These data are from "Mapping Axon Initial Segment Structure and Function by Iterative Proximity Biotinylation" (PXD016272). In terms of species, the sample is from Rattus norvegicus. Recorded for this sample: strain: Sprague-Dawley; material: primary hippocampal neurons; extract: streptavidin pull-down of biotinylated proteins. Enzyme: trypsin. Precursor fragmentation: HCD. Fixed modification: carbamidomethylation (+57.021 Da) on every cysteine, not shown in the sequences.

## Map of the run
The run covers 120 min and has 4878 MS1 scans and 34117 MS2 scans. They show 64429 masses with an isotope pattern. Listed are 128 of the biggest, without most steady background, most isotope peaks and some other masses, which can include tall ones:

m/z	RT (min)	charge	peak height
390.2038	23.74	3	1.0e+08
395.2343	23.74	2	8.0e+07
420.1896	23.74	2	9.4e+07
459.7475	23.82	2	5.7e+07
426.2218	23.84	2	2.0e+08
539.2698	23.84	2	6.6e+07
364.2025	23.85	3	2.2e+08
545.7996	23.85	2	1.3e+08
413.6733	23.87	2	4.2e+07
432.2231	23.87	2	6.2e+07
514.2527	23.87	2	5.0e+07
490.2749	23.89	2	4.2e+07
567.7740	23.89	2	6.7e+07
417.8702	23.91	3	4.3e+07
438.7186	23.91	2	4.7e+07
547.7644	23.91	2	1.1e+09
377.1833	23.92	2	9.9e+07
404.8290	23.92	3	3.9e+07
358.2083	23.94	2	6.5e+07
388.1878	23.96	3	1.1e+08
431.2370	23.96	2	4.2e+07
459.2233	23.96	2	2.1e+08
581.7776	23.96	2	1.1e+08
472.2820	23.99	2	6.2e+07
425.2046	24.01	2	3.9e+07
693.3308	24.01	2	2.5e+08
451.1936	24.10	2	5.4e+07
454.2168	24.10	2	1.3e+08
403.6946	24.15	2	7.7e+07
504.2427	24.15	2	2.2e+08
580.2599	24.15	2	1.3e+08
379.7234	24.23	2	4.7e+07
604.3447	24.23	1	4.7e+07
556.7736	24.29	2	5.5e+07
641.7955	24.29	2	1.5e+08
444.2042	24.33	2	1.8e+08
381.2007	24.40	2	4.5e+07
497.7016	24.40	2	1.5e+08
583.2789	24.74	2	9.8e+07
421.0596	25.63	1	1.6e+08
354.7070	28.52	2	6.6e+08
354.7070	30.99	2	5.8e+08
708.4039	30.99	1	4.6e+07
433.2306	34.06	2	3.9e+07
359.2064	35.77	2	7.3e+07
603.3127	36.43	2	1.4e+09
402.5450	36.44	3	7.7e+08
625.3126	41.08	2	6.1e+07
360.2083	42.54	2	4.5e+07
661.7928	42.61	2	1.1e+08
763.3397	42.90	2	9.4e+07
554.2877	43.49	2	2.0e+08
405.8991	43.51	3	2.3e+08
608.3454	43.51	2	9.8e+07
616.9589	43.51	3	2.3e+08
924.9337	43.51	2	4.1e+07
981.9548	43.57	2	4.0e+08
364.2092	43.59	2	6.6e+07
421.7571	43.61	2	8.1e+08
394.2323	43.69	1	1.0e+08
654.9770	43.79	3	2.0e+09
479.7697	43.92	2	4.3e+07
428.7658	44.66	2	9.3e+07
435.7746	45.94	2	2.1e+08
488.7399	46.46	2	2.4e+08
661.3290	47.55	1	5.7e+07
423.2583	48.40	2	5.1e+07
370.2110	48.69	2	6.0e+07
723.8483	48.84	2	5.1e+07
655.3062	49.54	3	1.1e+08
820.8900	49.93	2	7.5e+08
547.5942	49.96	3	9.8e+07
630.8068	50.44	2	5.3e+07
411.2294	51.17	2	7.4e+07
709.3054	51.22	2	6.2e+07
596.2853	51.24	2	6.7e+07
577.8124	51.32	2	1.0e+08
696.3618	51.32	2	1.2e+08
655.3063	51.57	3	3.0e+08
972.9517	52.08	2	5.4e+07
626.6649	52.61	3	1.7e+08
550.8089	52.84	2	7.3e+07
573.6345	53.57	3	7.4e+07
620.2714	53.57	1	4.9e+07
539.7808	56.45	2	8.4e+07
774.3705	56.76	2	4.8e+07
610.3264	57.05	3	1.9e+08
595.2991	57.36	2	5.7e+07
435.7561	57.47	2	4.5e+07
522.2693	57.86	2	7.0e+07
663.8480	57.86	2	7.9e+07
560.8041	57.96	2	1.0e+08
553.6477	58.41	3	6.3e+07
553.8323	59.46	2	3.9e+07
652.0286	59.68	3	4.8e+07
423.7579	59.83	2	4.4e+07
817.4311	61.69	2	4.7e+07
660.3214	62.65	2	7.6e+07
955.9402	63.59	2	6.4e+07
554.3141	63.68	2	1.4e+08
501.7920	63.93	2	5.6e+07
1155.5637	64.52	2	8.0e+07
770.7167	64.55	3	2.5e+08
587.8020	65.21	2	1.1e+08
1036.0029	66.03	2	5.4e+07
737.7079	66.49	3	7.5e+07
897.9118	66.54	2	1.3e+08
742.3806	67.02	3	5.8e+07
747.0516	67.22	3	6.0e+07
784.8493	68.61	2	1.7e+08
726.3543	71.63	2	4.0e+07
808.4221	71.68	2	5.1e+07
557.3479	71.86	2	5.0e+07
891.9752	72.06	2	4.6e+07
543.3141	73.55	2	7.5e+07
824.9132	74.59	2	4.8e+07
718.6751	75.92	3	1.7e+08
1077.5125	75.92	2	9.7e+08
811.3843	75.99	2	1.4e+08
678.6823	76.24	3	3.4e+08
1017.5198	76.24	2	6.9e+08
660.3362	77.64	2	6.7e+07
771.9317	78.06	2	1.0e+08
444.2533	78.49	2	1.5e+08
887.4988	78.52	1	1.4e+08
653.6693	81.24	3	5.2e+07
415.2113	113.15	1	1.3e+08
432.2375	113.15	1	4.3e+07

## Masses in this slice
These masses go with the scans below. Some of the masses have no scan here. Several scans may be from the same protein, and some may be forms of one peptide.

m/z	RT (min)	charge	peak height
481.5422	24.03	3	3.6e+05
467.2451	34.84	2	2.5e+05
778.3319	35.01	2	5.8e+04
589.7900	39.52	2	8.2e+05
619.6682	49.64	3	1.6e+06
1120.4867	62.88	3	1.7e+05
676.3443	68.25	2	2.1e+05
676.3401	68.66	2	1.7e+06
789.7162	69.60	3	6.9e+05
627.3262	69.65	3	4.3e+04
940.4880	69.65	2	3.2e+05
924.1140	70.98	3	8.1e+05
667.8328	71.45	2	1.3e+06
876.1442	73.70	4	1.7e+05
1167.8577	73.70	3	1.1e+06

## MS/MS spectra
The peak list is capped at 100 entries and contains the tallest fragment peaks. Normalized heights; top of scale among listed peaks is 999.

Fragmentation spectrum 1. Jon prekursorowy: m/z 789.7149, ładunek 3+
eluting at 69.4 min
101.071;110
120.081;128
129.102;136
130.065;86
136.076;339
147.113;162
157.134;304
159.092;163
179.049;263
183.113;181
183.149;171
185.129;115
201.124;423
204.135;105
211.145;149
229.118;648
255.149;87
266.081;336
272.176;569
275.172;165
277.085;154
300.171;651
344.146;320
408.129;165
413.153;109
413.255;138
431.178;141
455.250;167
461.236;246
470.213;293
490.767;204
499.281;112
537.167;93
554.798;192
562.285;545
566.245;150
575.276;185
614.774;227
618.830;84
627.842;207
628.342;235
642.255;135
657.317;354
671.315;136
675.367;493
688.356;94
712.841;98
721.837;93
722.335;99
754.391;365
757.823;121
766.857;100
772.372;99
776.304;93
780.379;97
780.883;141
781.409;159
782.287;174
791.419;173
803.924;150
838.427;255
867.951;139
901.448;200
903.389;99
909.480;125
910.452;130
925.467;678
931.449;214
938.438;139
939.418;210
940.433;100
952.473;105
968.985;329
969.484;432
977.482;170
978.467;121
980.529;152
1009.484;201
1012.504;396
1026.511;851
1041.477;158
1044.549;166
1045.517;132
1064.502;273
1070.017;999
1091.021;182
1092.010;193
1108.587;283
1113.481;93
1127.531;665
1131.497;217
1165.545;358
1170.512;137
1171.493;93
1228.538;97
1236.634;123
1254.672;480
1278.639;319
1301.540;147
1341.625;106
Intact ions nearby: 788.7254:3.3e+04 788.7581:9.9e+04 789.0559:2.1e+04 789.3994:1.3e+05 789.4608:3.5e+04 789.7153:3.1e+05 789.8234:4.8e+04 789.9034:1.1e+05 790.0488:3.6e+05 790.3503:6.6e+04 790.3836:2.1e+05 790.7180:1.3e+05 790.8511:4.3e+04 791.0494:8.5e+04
Potential peptides:
* LDDSSDQVRDPITSYLTGEAGK [high]
Peak identities: immonium Q 101.071; y1-H2O 129.102; immonium Y 136.076; y1 147.113; int PI-CO 183.149; a2 201.124; y2 204.135; int PI 211.145; b2 229.118; y3 275.172; b3 344.146; b4 431.178; y5 461.236; y6 562.285; b10(2+) 566.245; b11(2+) 614.774; y12(2+) 618.830; b12(2+) 671.315; y7 675.367; b13-H2O(2+) 712.841; b13(2+) 721.837; b13(2+) M+1 722.335; y14(2+) 754.391; y15(2+) 803.924; y8 838.427; y16(2+) 867.951; y9 925.467; y18(2+) 968.985; y18(2+) M+1 969.484; y10-NH3 1009.484; y19(2+) 1012.504; y10 1026.511; y20(2+) 1070.017; b10-H2O 1113.481; y21(2+) 1127.531; b10 1131.497; b11 1228.538; y12 1236.634; b12 1341.625

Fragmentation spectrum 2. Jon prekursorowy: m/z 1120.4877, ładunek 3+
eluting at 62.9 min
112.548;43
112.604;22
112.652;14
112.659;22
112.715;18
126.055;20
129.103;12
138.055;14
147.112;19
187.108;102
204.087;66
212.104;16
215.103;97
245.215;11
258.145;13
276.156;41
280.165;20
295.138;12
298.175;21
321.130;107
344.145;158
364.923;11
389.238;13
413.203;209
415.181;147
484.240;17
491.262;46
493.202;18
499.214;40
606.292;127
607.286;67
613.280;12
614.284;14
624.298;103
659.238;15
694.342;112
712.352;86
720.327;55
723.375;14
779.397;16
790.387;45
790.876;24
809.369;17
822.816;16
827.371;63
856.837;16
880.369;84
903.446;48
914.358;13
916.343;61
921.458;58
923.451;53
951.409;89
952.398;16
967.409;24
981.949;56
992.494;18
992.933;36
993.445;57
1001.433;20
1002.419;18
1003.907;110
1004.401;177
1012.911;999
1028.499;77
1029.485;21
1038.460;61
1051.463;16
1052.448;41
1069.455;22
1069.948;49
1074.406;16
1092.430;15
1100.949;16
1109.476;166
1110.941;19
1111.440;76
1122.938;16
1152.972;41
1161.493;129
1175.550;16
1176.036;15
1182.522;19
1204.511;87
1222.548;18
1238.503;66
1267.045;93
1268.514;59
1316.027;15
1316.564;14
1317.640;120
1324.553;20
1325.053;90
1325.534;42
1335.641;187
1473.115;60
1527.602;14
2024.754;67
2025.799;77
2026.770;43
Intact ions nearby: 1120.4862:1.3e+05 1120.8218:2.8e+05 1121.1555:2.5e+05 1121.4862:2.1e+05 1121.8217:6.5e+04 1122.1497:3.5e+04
Potential peptides:
* DVEAPTVDPNPSIPTNGECQEGTACNGCLEK [high]
Peak identities: y1-H2O 129.103; y1 147.112; a2 187.108; int PN 212.104; b2 215.103; y2-H2O 258.145; y2 276.156; int PTV-H2O 280.165; y5-NH3(2+) 295.138; int PTV 298.175; b3 344.145; y3 389.238; int PTVD 413.203; b4 415.181; int PTNGE 499.214; y5 606.292; b6 613.280; int PTVDPN 624.298; b7-H2O 694.342; b7 712.352; y6 720.327; b8-H2O 809.369; b8 827.371; y15(2+) 856.837; y7 880.369; y8 951.409; y18-H2O(2+) 1003.907; y18-NH3(2+) 1004.401; y18(2+) 1012.911; b10 1038.460; y9 1052.448; y19(2+) 1069.455; y19(2+) M+1 1069.948; y10-NH3 1092.430; y10 1109.476; y21-NH3(2+) 1152.972; y21(2+) 1161.493; b12 1222.548; y11 1238.503; y23(2+) 1267.045; y24-NH3(2+) 1316.027; b13-H2O 1317.640; y24(2+) 1324.553; b13 1335.641; y27(2+) 1473.115

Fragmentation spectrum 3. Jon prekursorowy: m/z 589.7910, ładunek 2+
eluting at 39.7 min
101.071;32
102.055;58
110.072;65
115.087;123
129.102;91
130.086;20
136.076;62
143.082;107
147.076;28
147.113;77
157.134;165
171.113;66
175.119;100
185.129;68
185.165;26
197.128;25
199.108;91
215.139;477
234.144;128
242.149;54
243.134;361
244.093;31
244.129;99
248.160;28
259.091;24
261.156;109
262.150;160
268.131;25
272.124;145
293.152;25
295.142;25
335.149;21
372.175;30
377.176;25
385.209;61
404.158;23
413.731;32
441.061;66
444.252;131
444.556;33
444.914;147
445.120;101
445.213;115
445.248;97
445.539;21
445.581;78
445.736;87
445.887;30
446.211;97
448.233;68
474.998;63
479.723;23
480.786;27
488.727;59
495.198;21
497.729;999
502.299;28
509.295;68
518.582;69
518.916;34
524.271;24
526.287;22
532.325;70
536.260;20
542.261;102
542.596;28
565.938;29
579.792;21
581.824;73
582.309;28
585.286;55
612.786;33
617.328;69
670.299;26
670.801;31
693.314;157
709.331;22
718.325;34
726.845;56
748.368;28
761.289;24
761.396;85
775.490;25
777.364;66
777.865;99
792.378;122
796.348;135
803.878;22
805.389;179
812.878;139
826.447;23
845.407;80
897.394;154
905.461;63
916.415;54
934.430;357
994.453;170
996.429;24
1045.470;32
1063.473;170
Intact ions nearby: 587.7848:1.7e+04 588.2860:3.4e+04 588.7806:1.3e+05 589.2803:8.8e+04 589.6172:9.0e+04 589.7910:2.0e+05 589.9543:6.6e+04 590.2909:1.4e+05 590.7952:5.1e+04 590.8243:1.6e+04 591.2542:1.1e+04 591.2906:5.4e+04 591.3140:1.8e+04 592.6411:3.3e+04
Potential peptides:
* ALPTSSCIDSK [fairly high]
Peak identities: y1-H2O 129.102; y1-NH3 130.086; y1 147.113; a2 157.134; b2 185.129; y2 234.144; y9-H2O(2+) 488.727; y9(2+) 497.729; y7 796.348; y8 897.394; y9 994.453

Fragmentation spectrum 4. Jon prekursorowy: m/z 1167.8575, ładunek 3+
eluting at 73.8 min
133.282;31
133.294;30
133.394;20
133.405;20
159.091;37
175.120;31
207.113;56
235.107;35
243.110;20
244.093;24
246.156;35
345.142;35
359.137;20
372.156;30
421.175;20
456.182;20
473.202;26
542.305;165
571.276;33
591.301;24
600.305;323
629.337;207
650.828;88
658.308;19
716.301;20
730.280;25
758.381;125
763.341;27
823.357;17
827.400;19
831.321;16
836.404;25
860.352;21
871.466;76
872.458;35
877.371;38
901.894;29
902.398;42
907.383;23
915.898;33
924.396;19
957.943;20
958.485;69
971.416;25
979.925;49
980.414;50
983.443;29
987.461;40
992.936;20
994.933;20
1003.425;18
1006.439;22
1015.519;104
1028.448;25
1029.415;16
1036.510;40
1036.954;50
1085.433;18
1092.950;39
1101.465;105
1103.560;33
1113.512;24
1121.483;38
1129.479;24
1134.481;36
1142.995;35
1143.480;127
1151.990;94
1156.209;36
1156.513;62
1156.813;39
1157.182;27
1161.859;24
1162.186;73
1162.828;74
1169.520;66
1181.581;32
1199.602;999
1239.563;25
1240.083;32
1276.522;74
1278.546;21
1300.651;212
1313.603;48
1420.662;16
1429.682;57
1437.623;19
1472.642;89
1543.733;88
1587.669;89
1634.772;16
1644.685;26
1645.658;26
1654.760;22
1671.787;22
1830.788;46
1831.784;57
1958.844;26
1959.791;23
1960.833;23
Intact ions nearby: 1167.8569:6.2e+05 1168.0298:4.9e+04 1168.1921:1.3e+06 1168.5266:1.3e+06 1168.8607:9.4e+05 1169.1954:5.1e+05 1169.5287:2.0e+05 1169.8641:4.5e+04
Potential peptides:
* SFADENNVFHDPVDGWQNETPSGSLESPAQAR [high]
Peak identities: immonium W 159.091; y1 175.120; a2 207.113; b2 235.107; int QN 243.110; int EN 244.093; y2 246.156; int NET 345.142; int DGW 359.137; b4 421.175; int QNET 473.202; y5 542.305; int PSGSLE 571.276; y12-H2O(2+) 591.301; y12(2+) 600.305; y6 629.337; y13(2+) 650.828; y7 758.381; y16-H2O(2+) 827.400; y16(2+) 836.404; b8-NH3 860.352; y8 871.466; b8 877.371; b16-NH3(2+) 907.383; b16(2+) 915.898; y18(2+) 957.943; y9 958.485; b17-NH3(2+) 971.416; b17(2+) 979.925; b9-H2O 1006.439; y10 1015.519; b18(2+) 1036.954; b19-NH3(2+) 1092.950; b19(2+) 1101.465; y21(2+) 1113.512; b20-H2O(2+) 1142.995; b10-H2O 1143.480; b20(2+) 1151.990; p-H2O(3+) 1161.859; p-NH3(3+) 1162.186; y12-H2O 1181.581; y12 1199.602; y23(2+) 1239.563; b11 1276.522; y13 1300.651; y14 1429.682; b13 1472.642; y15 1543.733; b14 1587.669; b15 1644.685; y16-NH3 1654.760; y16 1671.787; b16 1830.788; b16 M+1 1831.784; b17 1958.844

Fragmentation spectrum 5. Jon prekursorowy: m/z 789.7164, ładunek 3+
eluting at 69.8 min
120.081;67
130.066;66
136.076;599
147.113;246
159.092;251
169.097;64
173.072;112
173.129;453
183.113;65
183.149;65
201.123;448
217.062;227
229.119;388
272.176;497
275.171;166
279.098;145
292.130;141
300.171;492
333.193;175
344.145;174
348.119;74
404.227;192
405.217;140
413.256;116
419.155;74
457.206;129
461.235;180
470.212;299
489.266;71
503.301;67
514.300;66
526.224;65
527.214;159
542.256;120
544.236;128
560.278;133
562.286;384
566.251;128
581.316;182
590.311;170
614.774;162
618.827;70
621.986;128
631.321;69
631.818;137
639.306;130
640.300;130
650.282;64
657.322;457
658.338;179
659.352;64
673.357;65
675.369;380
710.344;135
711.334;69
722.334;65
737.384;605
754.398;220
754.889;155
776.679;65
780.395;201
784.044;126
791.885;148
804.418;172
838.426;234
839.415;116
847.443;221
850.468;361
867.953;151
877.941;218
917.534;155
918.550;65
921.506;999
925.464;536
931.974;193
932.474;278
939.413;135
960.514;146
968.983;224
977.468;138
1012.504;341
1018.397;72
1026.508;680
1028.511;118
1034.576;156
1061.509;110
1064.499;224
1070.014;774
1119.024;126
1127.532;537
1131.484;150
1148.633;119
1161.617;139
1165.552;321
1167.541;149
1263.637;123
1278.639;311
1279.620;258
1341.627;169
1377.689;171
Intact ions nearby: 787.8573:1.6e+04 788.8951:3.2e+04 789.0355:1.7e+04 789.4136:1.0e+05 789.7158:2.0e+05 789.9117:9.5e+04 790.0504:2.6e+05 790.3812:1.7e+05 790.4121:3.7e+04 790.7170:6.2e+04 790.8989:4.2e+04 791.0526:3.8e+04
The same precursor as scan 1 and at about the same time. The peaks in common include that scan's y10, y12(2+), y14(2+), y16(2+), y18(2+), y19(2+), y20(2+) and y21(2+).
Potential peptides:
* LDDSSDQVRDPITSYLTGEAGK [high]
Peak identities: immonium Y 136.076; y1 147.113; a2 201.123; b2 229.119; y3 275.171; b3 344.145; y5 461.235; y6 562.286; b10(2+) 566.251; b11(2+) 614.774; y12(2+) 618.827; y7-NH3 658.338; y7 675.369; y14(2+) 754.398; p-NH3(3+) 784.044; y8 838.426; y16(2+) 867.953; y9 925.464; y18(2+) 968.983; y19(2+) 1012.504; y10 1026.508; y20-NH3(2+) 1061.509; y20(2+) 1070.014; y21-NH3(2+) 1119.024; y21(2+) 1127.532; b10 1131.484; b12 1341.627

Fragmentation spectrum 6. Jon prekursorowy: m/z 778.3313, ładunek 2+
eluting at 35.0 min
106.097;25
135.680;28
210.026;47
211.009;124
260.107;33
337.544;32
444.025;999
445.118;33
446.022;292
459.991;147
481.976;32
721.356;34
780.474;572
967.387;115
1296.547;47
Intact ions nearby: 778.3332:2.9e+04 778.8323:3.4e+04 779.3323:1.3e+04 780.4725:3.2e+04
Potential peptides:
* MQSELSDGEESTSR [low]
Peak identities: b2 260.107; y9 967.387; y12 1296.547

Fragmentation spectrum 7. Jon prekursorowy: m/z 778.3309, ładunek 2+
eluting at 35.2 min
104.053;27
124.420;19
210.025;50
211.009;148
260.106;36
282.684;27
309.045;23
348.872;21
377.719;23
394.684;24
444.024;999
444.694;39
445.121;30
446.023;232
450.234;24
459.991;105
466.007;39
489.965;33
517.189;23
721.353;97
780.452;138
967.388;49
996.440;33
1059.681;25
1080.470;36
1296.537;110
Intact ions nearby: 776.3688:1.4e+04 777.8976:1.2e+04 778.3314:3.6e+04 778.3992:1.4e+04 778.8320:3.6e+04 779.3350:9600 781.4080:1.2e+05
Potential peptides:
* MQSELSDGEESTSR [fairly high]
Peak identities: immonium M 104.053; b2 260.106; y4 450.234; y9 967.388; y10 1080.470; y12 1296.537

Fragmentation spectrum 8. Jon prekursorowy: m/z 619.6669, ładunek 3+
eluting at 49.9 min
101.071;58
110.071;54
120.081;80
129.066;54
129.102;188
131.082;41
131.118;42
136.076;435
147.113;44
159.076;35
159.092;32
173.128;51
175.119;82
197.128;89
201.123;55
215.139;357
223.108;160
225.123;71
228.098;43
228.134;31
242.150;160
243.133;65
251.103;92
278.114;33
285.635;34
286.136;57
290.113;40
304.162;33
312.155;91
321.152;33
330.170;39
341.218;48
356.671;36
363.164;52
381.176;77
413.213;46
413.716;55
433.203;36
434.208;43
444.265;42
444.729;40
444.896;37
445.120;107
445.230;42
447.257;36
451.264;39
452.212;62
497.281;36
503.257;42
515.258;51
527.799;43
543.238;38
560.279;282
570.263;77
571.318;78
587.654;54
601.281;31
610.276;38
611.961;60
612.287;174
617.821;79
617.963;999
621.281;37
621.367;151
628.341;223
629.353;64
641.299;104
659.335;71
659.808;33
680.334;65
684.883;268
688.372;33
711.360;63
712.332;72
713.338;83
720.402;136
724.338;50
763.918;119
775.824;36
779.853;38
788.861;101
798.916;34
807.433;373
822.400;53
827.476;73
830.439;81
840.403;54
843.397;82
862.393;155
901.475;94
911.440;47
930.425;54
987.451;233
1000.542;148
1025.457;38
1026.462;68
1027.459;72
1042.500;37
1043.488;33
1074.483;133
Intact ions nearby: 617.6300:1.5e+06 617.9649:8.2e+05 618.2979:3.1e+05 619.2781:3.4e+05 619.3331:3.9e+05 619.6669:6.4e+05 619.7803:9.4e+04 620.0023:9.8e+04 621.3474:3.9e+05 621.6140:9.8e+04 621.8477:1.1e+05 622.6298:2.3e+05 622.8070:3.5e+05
Potential peptides:
* EISSALNSQVGIRPQEK at M+1 [high]
Peak identities: immonium Q 101.071; y1-H2O 129.102; y1 147.113; a2 215.139; b2-H2O 225.123; b2 243.133; b3-H2O 312.155; y9(2+) 527.799; y10(2+) 571.318; y11(2+) 628.341; y12(2+) 684.883; y13(2+) 720.402; y14(2+) 763.918; y15-NH3(2+) 798.916; y15(2+) 807.433; y7 827.476

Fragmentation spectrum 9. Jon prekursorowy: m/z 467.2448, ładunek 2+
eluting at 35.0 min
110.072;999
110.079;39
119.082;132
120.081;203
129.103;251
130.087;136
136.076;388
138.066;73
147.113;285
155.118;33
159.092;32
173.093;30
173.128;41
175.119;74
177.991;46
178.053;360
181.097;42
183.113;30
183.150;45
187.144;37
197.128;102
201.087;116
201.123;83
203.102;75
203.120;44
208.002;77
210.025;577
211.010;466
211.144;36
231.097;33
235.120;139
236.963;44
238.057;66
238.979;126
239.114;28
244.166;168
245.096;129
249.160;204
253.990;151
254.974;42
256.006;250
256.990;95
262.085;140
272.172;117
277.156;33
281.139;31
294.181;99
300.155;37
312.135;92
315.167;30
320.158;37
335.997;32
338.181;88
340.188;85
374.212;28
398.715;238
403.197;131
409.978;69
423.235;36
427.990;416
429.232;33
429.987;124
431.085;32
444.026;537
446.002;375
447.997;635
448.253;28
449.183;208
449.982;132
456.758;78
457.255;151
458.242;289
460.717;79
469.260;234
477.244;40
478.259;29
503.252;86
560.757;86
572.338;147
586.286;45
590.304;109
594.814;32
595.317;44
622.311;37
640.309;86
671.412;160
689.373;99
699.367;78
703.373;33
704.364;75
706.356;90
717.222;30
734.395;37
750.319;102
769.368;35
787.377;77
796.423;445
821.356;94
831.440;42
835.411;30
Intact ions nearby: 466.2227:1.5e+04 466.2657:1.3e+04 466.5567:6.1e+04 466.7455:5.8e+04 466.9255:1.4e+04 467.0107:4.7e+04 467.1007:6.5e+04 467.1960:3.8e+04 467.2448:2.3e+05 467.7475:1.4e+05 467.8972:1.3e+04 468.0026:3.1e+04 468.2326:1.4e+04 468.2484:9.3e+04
Potential peptides:
* HPIEYFK [high]
Peak identities: immonium H 110.072; immonium F 120.081; y1-H2O 129.103; y1-NH3 130.087; immonium Y 136.076; y1 147.113; b2 235.120; y2-NH3 277.156; y2 294.181; int PIE 340.188; y6(2+) 398.715; p-H2O(2+) 458.242; b4 477.244; int PIEY 503.252; y4 586.286; b5 640.309; y5 699.367; b6-H2O 769.368; b6 787.377; y6 796.423

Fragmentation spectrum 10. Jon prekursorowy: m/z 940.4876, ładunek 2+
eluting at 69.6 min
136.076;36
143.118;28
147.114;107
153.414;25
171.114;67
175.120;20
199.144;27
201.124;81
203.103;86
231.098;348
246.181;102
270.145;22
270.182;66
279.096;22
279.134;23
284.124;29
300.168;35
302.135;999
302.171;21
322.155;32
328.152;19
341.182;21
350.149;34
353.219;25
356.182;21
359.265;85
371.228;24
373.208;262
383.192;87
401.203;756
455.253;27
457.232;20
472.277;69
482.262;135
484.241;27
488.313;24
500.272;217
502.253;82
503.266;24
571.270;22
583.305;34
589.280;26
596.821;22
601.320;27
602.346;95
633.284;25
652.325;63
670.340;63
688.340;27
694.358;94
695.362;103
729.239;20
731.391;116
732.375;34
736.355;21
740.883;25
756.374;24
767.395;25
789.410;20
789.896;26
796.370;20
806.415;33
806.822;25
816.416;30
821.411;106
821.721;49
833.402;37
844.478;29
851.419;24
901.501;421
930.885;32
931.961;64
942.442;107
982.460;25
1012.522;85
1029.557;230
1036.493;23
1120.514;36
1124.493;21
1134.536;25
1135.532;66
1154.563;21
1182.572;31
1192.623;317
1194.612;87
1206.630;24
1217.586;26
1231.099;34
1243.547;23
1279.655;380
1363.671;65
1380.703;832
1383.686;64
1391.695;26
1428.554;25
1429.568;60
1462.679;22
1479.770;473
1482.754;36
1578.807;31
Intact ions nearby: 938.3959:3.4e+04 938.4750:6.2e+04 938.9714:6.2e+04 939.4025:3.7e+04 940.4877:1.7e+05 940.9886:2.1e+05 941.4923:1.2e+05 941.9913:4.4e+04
Potential peptides:
* TEAVVTSYQGLENEIVK [high]
Peak identities: immonium Y 136.076; int AV-CO 143.118; y1 147.114; int AV 171.114; int VV 199.144; int VT 201.124; a2 203.103; b2 231.098; y2 246.181; int AVV 270.182; b3-H2O 284.124; b3 302.135; y3 359.265; int AVVT 371.228; a4 373.208; b4-H2O 383.192; b4 401.203; a5 472.277; b5-H2O 482.262; y4 488.313; b5 500.272; b6-H2O 583.305; y10(2+) 596.821; b6 601.320; y5 602.346; b7-H2O 670.340; y6 731.391; b8-H2O 833.402; y7 844.478; b8 851.419; y8 901.501; y9 1029.557; b10 1036.493; y10 1192.623; y11 1279.655; y12-NH3 1363.671; y12 1380.703; y13 1479.770

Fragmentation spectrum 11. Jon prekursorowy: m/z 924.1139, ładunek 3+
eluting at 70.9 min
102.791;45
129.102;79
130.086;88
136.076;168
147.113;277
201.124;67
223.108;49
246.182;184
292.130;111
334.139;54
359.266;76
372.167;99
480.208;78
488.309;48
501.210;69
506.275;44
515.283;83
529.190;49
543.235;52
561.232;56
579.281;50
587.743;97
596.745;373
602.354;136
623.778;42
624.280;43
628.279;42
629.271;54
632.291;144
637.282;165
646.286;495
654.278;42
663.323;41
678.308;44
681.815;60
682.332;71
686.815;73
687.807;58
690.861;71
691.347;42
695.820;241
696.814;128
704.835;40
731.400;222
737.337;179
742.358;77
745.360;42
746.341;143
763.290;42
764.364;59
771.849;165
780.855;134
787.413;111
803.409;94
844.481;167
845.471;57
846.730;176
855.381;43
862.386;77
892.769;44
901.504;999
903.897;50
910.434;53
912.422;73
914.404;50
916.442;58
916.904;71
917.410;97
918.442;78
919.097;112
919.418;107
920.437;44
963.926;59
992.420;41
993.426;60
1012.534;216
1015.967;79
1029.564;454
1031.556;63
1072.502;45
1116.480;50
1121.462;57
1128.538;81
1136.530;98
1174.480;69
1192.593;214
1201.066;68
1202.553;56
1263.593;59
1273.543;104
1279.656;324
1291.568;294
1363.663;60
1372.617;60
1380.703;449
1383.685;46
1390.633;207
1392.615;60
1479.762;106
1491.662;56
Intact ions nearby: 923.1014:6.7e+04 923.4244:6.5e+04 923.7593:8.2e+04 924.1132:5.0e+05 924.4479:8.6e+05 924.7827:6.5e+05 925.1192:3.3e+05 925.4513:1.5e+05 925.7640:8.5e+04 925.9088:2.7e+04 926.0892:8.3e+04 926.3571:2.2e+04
Compared with scan 10, the neutral mass is about 890.36 Da heavier. Shared peaks include that scan's y5, y6, y7, y8, y9, y11, y12 and y13. Moved by the same mass: scan 10's b2 to 1121.462 (b11 here), b4 to 1291.568 (b13 here), b5 to 1390.633 (b14 here).
Potential peptides:
* EGSGDTTDKTEAVVTSYQGLENEIVK [high]
Peak identities: y1-H2O 129.102; y1-NH3 130.086; immonium Y 136.076; y1 147.113; int VT 201.124; y2 246.182; int YQ 292.130; y3 359.266; int TSYQ 480.208; y4 488.309; y9-H2O(2+) 506.275; y9(2+) 515.283; b6-H2O 529.190; b11(2+) 561.232; b12-H2O(2+) 587.743; b12(2+) 596.745; y5 602.354; b13-H2O(2+) 637.282; b13(2+) 646.286; b14-H2O(2+) 686.815; y12(2+) 690.861; b14(2+) 695.820; y6 731.400; b15-H2O(2+) 737.337; b15(2+) 746.341; b16-H2O(2+) 780.855; y7 844.481; b17-H2O(2+) 862.386; y8 901.504; p-NH3(3+) 918.442; b19(2+) 963.926; b10 992.420; y9-NH3 1012.534; y9 1029.564; b11 1121.462; b12-H2O 1174.480; b13-H2O 1273.543; y11 1279.656; b13 1291.568; y12-NH3 1363.663; b14-H2O 1372.617; y12 1380.703; b14 1390.633; y13 1479.762

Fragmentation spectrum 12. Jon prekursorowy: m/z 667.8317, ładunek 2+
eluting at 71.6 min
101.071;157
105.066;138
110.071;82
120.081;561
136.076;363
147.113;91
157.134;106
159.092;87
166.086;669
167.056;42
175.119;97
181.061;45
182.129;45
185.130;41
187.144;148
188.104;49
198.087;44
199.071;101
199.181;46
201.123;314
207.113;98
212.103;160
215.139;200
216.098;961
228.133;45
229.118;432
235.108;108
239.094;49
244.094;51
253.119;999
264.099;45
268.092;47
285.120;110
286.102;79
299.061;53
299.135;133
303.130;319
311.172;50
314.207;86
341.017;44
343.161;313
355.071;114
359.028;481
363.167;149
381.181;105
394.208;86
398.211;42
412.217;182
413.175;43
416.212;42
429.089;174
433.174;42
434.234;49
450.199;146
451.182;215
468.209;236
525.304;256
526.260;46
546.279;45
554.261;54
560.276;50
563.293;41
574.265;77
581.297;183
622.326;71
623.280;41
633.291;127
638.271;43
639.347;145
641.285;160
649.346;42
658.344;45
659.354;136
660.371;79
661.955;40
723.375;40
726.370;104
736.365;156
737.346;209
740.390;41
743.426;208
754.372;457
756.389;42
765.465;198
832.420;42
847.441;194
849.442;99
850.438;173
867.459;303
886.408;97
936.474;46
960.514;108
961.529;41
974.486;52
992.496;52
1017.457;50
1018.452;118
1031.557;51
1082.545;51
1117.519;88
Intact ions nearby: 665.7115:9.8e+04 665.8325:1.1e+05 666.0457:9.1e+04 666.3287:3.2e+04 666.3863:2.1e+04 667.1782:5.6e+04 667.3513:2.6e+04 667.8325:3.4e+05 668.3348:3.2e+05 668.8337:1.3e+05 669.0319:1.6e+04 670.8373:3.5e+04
Potential peptides:
* VENPNSLISQSF [high]
Peak identities: immonium Q 101.071; immonium F 120.081; y1 166.086; int SQ-CO 188.104; int SQ-H2O 198.087; a2 201.123; int NP 212.103; int SQ 216.098; b2 229.118; y2-H2O 235.108; int EN 244.094; y2 253.119; int SQS-H2O 285.120; int PNS 299.135; int SQS 303.130; int SLI 314.207; b3 343.161; y3-H2O 363.167; y3 381.181; int PNSL 412.217; int NPNS 413.175; int ISQS 416.212; y4-H2O 450.199; y4-NH3 451.182; y4 468.209; int PNSLI 525.304; a5 526.260; b5 554.261; y5 581.297; b6-H2O 623.280; b6 641.285; b7-H2O 736.365; b7-NH3 737.346; b7 754.372; b8-H2O 849.442; b8-NH3 850.438; b8 867.459; b9-H2O 936.474; y9-H2O 974.486; y9 992.496; b10 1082.545

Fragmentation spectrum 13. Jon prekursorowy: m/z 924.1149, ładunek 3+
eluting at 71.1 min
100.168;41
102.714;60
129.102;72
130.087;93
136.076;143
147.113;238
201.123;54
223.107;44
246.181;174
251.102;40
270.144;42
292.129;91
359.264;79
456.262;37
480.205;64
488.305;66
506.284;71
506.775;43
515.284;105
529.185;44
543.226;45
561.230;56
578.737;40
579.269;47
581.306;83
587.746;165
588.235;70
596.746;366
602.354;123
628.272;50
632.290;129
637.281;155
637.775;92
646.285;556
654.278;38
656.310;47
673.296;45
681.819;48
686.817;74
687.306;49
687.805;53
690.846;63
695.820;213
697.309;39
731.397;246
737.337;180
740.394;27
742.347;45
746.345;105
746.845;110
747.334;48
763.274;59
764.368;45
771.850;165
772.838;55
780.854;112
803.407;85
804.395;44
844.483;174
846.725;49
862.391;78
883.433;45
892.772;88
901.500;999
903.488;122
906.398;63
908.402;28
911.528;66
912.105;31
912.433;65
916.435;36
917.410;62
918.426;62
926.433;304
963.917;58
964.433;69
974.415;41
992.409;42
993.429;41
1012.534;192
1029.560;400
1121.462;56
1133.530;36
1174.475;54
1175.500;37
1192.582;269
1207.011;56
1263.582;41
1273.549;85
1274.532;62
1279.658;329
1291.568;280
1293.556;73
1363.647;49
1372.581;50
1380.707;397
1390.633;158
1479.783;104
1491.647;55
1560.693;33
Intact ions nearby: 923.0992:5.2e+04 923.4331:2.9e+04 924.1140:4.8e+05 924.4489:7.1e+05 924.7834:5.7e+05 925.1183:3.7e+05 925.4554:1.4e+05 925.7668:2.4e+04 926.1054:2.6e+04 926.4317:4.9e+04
Same precursor as scan 11 and at about the same time. Recurring here: that scan's y7, y8, y9, y9(2+), y11, y12, y12(2+) and y13.
Potential peptides:
* EGSGDTTDKTEAVVTSYQGLENEIVK [high]
Peak identities: y1-H2O 129.102; y1-NH3 130.087; immonium Y 136.076; y1 147.113; int VT 201.123; int SY-CO 223.107; y2 246.181; int SY 251.102; int YQ 292.129; y3 359.264; y4 488.305; y9-H2O(2+) 506.284; y9-NH3(2+) 506.775; y9(2+) 515.284; b6-H2O 529.185; b11(2+) 561.230; b12-H2O(2+) 587.746; b12-NH3(2+) 588.235; b12(2+) 596.746; y5 602.354; b13-H2O(2+) 637.281; b13-NH3(2+) 637.775; b13(2+) 646.285; b14-H2O(2+) 686.817; b14-NH3(2+) 687.306; b14-NH3(2+) M+1 687.805; y12(2+) 690.846; b14(2+) 695.820; y6 731.397; b15-H2O(2+) 737.337; y13(2+) 740.394; b15(2+) 746.345; b15(2+) M+1 746.845; b8 763.274; b16-H2O(2+) 780.854; y7 844.483; b17-H2O(2+) 862.391; y8 901.500; p-NH3(3+) 918.426; b18-H2O(2+) 926.433; b19(2+) 963.917; b10-H2O 974.415; b10 992.409; y9-NH3 1012.534; y9 1029.560; b11 1121.462; b12-H2O 1174.475; b13-H2O 1273.549; b13-NH3 1274.532; y11 1279.658; b13 1291.568; y12 1380.707; b14 1390.633; y13 1479.783; b16-H2O 1560.693

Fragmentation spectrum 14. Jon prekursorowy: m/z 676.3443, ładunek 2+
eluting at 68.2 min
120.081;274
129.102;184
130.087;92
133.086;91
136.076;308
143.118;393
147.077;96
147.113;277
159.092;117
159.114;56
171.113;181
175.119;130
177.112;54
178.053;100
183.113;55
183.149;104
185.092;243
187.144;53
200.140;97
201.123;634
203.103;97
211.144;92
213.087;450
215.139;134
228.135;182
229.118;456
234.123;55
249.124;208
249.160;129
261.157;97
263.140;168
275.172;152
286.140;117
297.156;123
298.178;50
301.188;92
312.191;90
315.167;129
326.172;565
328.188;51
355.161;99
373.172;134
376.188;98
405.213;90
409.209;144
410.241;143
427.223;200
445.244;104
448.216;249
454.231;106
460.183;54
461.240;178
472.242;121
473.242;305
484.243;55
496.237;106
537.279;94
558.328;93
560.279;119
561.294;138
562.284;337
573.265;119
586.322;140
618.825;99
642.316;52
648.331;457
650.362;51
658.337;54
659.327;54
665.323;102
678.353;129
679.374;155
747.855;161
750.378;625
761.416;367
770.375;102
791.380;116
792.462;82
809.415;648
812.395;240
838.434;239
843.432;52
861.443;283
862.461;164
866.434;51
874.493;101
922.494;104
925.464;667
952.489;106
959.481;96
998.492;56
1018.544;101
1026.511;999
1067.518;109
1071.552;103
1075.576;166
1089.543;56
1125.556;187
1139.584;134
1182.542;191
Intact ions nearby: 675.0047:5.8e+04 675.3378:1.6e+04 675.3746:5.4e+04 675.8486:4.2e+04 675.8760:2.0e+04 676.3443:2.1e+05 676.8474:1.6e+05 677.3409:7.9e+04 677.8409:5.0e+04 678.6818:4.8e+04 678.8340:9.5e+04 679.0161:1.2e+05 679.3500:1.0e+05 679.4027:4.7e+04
Compared with scan 1, the neutral mass is about 1015.45 Da lighter. Recurring here: scan 1's y1, y3, y5, y6, y8, y9, y10 and y12(2+). Shifted by that mass: that scan's b11 to 213.087 (b2 here), b12 to 326.172 (b3 here).
Potential peptides:
* DPITSYLTGEAGK [fairly high]
Peak identities: y1-H2O 129.102; y1-NH3 130.087; immonium Y 136.076; y1 147.113; a2 185.092; b2 213.087; y3 275.172; a3 298.178; int PIT 312.191; b3 326.172; b4-H2O 409.209; b4 427.223; y9-H2O(2+) 454.231; y5 461.240; b5-H2O 496.237; y11-H2O(2+) 561.294; y6 562.284; y12(2+) 618.825; y7-NH3 658.337; y8 838.434; y9 925.464; y10 1026.511; y11 1139.584

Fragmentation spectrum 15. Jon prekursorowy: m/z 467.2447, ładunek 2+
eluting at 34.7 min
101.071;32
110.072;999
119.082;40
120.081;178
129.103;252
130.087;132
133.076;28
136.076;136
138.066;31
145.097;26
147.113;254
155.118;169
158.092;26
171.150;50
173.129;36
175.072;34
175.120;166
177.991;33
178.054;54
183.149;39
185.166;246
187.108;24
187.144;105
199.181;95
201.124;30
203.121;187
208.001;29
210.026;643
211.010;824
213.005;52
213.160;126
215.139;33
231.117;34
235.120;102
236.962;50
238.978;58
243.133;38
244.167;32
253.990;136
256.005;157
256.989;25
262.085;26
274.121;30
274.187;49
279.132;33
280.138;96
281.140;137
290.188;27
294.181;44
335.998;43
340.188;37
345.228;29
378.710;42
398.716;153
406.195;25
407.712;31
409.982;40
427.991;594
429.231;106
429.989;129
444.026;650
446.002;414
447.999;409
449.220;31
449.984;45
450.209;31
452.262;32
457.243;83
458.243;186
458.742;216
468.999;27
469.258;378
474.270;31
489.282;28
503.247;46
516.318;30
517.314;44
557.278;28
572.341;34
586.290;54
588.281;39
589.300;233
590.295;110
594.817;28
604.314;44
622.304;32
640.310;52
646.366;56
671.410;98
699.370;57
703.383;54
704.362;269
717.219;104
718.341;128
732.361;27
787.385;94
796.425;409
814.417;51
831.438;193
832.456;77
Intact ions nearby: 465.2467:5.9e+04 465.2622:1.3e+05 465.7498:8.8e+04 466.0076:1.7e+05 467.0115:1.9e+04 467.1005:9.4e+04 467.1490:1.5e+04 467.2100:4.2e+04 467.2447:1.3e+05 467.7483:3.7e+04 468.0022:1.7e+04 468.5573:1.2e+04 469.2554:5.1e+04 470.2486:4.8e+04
Same precursor as scan 9 and at about the same time. The peaks in common include that scan's b5, b6, y1, y2, y4, y5, y6 and y6(2+).
Potential peptides:
* HPIEYFK [high]
Peak identities: immonium H 110.072; immonium F 120.081; y1-H2O 129.103; y1-NH3 130.087; immonium Y 136.076; y1 147.113; b2 235.120; y2 294.181; int PIE 340.188; y6(2+) 398.716; int IEY 406.195; y3 457.243; p-H2O(2+) 458.243; p-H2O(2+) M+1 458.742; int PIEY 503.247; y4 586.290; b5-H2O 622.304; b5 640.310; y5 699.370; b6 787.385; y6 796.425

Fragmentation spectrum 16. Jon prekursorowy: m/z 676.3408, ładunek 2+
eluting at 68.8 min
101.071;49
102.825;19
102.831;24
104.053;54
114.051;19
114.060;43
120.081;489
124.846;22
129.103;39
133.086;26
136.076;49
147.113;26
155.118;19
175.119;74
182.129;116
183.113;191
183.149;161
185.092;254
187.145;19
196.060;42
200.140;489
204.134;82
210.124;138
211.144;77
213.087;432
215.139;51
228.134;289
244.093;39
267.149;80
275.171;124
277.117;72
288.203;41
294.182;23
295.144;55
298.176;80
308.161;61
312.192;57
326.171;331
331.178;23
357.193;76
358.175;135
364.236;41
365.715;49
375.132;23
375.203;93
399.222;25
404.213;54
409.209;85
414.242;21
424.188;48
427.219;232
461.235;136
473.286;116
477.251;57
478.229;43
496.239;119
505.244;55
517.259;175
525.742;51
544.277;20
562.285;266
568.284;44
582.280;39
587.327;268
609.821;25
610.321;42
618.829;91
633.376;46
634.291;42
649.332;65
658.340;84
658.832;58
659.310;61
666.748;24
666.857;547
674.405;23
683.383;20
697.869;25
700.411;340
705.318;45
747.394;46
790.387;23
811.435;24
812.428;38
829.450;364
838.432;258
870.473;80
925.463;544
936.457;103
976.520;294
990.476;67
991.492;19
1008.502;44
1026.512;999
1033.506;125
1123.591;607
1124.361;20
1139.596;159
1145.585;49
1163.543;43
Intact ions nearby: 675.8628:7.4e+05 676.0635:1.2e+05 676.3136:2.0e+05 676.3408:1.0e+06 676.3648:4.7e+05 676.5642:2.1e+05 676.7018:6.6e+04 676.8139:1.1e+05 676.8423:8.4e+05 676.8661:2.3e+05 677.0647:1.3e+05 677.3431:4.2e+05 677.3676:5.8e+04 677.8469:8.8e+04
Same precursor as scan 14. Shared peaks include that scan's y3, y5, y6, y8, y9, y10, y11 and y12(2+).
Potential peptides:
* DPITSYLTGEAGK [high]
Peak identities: y1-H2O 129.103; immonium Y 136.076; y1 147.113; a2 185.092; y2 204.134; b2 213.087; y3 275.171; int PIT-H2O 294.182; a3 298.176; b3-H2O 308.161; int PIT 312.192; b3 326.171; a4 399.222; y4 404.213; b4-H2O 409.209; b4 427.219; y5 461.235; b5-H2O 496.239; y10-NH3(2+) 505.244; y6-H2O 544.277; y6 562.285; y12-H2O(2+) 609.821; y12-NH3(2+) 610.321; y12(2+) 618.829; y7-NH3 658.340; b6-H2O 659.310; y8 838.432; y9 925.463; y10-H2O 1008.502; y10 1026.512; y11 1139.596
Apparently also in the isolation window: QVFFELNGQLR/2 at m/z 675.86, with y1 175.119; b2 228.134; y2 288.203; b3 375.203; y4 473.286; y5 587.327; y6 700.411; y7 829.450; y8 976.520; y9 1123.591

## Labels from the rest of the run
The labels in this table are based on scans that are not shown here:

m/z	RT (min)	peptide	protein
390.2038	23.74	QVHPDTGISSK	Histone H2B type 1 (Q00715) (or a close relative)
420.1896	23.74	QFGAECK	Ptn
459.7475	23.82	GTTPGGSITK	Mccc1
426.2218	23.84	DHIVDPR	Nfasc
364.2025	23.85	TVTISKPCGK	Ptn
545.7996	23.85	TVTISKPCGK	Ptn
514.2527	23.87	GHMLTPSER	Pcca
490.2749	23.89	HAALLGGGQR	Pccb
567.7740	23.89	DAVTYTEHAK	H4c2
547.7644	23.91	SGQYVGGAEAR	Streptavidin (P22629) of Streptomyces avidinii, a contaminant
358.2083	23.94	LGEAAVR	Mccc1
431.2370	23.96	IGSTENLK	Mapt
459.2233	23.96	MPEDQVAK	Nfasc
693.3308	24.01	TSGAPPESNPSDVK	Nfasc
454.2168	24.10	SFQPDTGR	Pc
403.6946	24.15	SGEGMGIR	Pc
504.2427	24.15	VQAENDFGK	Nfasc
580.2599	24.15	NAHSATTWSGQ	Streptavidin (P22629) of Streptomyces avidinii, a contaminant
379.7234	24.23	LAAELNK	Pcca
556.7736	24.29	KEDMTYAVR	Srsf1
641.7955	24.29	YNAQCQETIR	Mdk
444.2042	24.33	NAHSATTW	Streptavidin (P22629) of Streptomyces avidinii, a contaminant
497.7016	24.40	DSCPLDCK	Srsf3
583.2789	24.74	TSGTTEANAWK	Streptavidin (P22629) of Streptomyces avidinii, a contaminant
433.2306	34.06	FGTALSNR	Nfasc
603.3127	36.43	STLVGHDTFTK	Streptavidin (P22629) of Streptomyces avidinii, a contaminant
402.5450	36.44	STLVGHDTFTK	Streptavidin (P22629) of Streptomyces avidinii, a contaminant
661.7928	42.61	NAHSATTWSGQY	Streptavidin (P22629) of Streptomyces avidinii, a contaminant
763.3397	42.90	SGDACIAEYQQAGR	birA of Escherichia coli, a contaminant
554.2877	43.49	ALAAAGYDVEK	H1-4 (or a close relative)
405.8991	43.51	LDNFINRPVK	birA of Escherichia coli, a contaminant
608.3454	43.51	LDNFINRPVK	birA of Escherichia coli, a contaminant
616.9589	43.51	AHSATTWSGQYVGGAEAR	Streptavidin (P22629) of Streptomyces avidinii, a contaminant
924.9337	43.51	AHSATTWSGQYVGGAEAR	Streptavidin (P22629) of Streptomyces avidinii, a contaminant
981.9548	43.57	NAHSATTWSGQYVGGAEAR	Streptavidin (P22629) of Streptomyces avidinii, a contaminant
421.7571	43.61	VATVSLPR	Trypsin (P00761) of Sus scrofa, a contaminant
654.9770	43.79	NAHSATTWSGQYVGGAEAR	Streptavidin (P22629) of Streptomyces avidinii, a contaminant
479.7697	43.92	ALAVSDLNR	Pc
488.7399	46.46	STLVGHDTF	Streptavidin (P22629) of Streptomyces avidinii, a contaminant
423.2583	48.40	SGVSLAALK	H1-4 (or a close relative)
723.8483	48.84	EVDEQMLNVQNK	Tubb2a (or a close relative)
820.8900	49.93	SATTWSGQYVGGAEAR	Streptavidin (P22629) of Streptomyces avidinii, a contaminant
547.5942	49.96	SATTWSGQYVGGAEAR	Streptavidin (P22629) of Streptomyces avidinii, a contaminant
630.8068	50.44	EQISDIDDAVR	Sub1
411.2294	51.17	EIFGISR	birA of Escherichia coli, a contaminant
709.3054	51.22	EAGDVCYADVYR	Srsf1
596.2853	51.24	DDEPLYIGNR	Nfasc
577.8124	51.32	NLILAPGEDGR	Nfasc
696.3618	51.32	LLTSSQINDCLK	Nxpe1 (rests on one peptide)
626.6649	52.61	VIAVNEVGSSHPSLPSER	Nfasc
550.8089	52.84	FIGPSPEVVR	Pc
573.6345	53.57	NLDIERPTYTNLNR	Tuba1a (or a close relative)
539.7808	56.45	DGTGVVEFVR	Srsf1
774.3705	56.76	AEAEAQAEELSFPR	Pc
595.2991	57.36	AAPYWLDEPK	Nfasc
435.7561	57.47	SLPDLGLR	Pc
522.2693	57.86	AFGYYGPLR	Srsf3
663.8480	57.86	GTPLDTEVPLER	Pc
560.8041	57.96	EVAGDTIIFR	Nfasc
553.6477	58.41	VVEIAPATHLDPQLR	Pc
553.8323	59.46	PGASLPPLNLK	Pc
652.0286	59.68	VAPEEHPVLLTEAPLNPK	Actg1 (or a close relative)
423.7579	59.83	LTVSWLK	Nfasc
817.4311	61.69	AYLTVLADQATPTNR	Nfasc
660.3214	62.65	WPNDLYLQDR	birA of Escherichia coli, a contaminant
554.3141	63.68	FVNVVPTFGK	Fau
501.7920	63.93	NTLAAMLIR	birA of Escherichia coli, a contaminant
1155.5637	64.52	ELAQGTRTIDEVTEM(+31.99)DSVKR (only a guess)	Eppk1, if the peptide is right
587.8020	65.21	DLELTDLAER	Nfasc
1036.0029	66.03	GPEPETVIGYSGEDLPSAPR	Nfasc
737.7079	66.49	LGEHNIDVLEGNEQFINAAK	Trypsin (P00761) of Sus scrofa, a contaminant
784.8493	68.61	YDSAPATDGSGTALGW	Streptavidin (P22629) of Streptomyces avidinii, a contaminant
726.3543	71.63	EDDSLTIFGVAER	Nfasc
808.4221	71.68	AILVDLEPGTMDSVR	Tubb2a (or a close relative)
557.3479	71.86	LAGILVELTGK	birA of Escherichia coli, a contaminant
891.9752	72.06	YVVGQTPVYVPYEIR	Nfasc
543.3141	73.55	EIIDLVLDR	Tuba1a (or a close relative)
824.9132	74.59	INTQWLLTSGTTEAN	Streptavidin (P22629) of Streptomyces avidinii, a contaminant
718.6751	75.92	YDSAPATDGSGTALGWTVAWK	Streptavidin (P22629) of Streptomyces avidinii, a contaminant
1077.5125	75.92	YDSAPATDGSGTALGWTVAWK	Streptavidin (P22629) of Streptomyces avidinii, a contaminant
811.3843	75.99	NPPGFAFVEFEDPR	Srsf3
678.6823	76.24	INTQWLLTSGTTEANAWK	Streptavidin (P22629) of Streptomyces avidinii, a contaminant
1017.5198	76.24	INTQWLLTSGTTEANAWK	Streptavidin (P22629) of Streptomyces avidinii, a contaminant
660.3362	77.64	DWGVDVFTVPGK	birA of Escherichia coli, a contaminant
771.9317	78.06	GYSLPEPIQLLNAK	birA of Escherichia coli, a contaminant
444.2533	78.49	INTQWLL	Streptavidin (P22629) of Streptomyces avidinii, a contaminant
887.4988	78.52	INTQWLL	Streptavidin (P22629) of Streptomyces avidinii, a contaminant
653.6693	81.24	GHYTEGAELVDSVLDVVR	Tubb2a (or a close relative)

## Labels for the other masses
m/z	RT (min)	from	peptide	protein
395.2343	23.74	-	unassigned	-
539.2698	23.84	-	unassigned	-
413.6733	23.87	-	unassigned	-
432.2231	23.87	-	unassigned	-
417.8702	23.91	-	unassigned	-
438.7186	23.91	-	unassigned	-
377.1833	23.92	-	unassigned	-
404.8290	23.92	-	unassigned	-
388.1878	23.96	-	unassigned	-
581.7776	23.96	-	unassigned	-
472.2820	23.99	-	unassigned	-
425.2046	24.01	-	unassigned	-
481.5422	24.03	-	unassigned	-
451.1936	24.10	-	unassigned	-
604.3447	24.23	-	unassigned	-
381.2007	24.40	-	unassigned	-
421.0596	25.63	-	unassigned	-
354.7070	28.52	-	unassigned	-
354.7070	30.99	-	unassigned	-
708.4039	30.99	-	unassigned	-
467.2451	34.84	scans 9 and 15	HPIEYFK	Ank3
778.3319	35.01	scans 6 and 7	MQSELSDGEESTSR	Ank3
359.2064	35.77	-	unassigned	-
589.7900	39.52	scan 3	ALPTSSCIDSK	Ank3
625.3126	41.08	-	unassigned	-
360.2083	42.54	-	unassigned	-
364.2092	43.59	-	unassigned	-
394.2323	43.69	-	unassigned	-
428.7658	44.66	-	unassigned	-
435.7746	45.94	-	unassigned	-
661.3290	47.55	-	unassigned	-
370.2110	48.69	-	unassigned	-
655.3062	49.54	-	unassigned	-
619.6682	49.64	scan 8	EISSALNSQVGIRPQEK at M+1	Ank3
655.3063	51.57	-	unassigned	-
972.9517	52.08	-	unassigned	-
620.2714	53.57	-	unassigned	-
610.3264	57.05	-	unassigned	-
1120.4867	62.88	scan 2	DVEAPTVDPNPSIPTNGECQEGTACNGCLEK	Ank3
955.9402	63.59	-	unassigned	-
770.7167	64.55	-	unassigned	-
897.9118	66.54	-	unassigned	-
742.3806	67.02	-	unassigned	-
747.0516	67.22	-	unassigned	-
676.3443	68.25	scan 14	DPITSYLTGEAGK	Ank3
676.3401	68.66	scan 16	DPITSYLTGEAGK	Ank3
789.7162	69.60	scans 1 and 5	LDDSSDQVRDPITSYLTGEAGK	Ank3
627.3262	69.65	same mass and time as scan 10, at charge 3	TEAVVTSYQGLENEIVK	Ank3
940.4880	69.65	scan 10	TEAVVTSYQGLENEIVK	Ank3
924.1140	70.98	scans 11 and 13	EGSGDTTDKTEAVVTSYQGLENEIVK	Ank3
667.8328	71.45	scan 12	VENPNSLISQSF	Ank3
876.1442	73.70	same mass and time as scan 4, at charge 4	SFADENNVFHDPVDGWQNETPSGSLESPAQAR	Ank3
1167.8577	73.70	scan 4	SFADENNVFHDPVDGWQNETPSGSLESPAQAR	Ank3
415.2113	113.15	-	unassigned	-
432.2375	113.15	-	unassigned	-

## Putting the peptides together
- Scans 1, 2, 3, 4, 5, 7, 8, 9, 10, 11, 12, 13, 14, 15 and 16: 11 peptides of Ankyrin 3 (Ank3, A0ABK0M8U1). These scans cover residues 3610-3640, 3672-3714, 3825-3835, 3916-3922, 3942-3955, 4040-4051, 4101-4132 and 4142-4163 of its 4292 residues. Scan 6 may belong here too.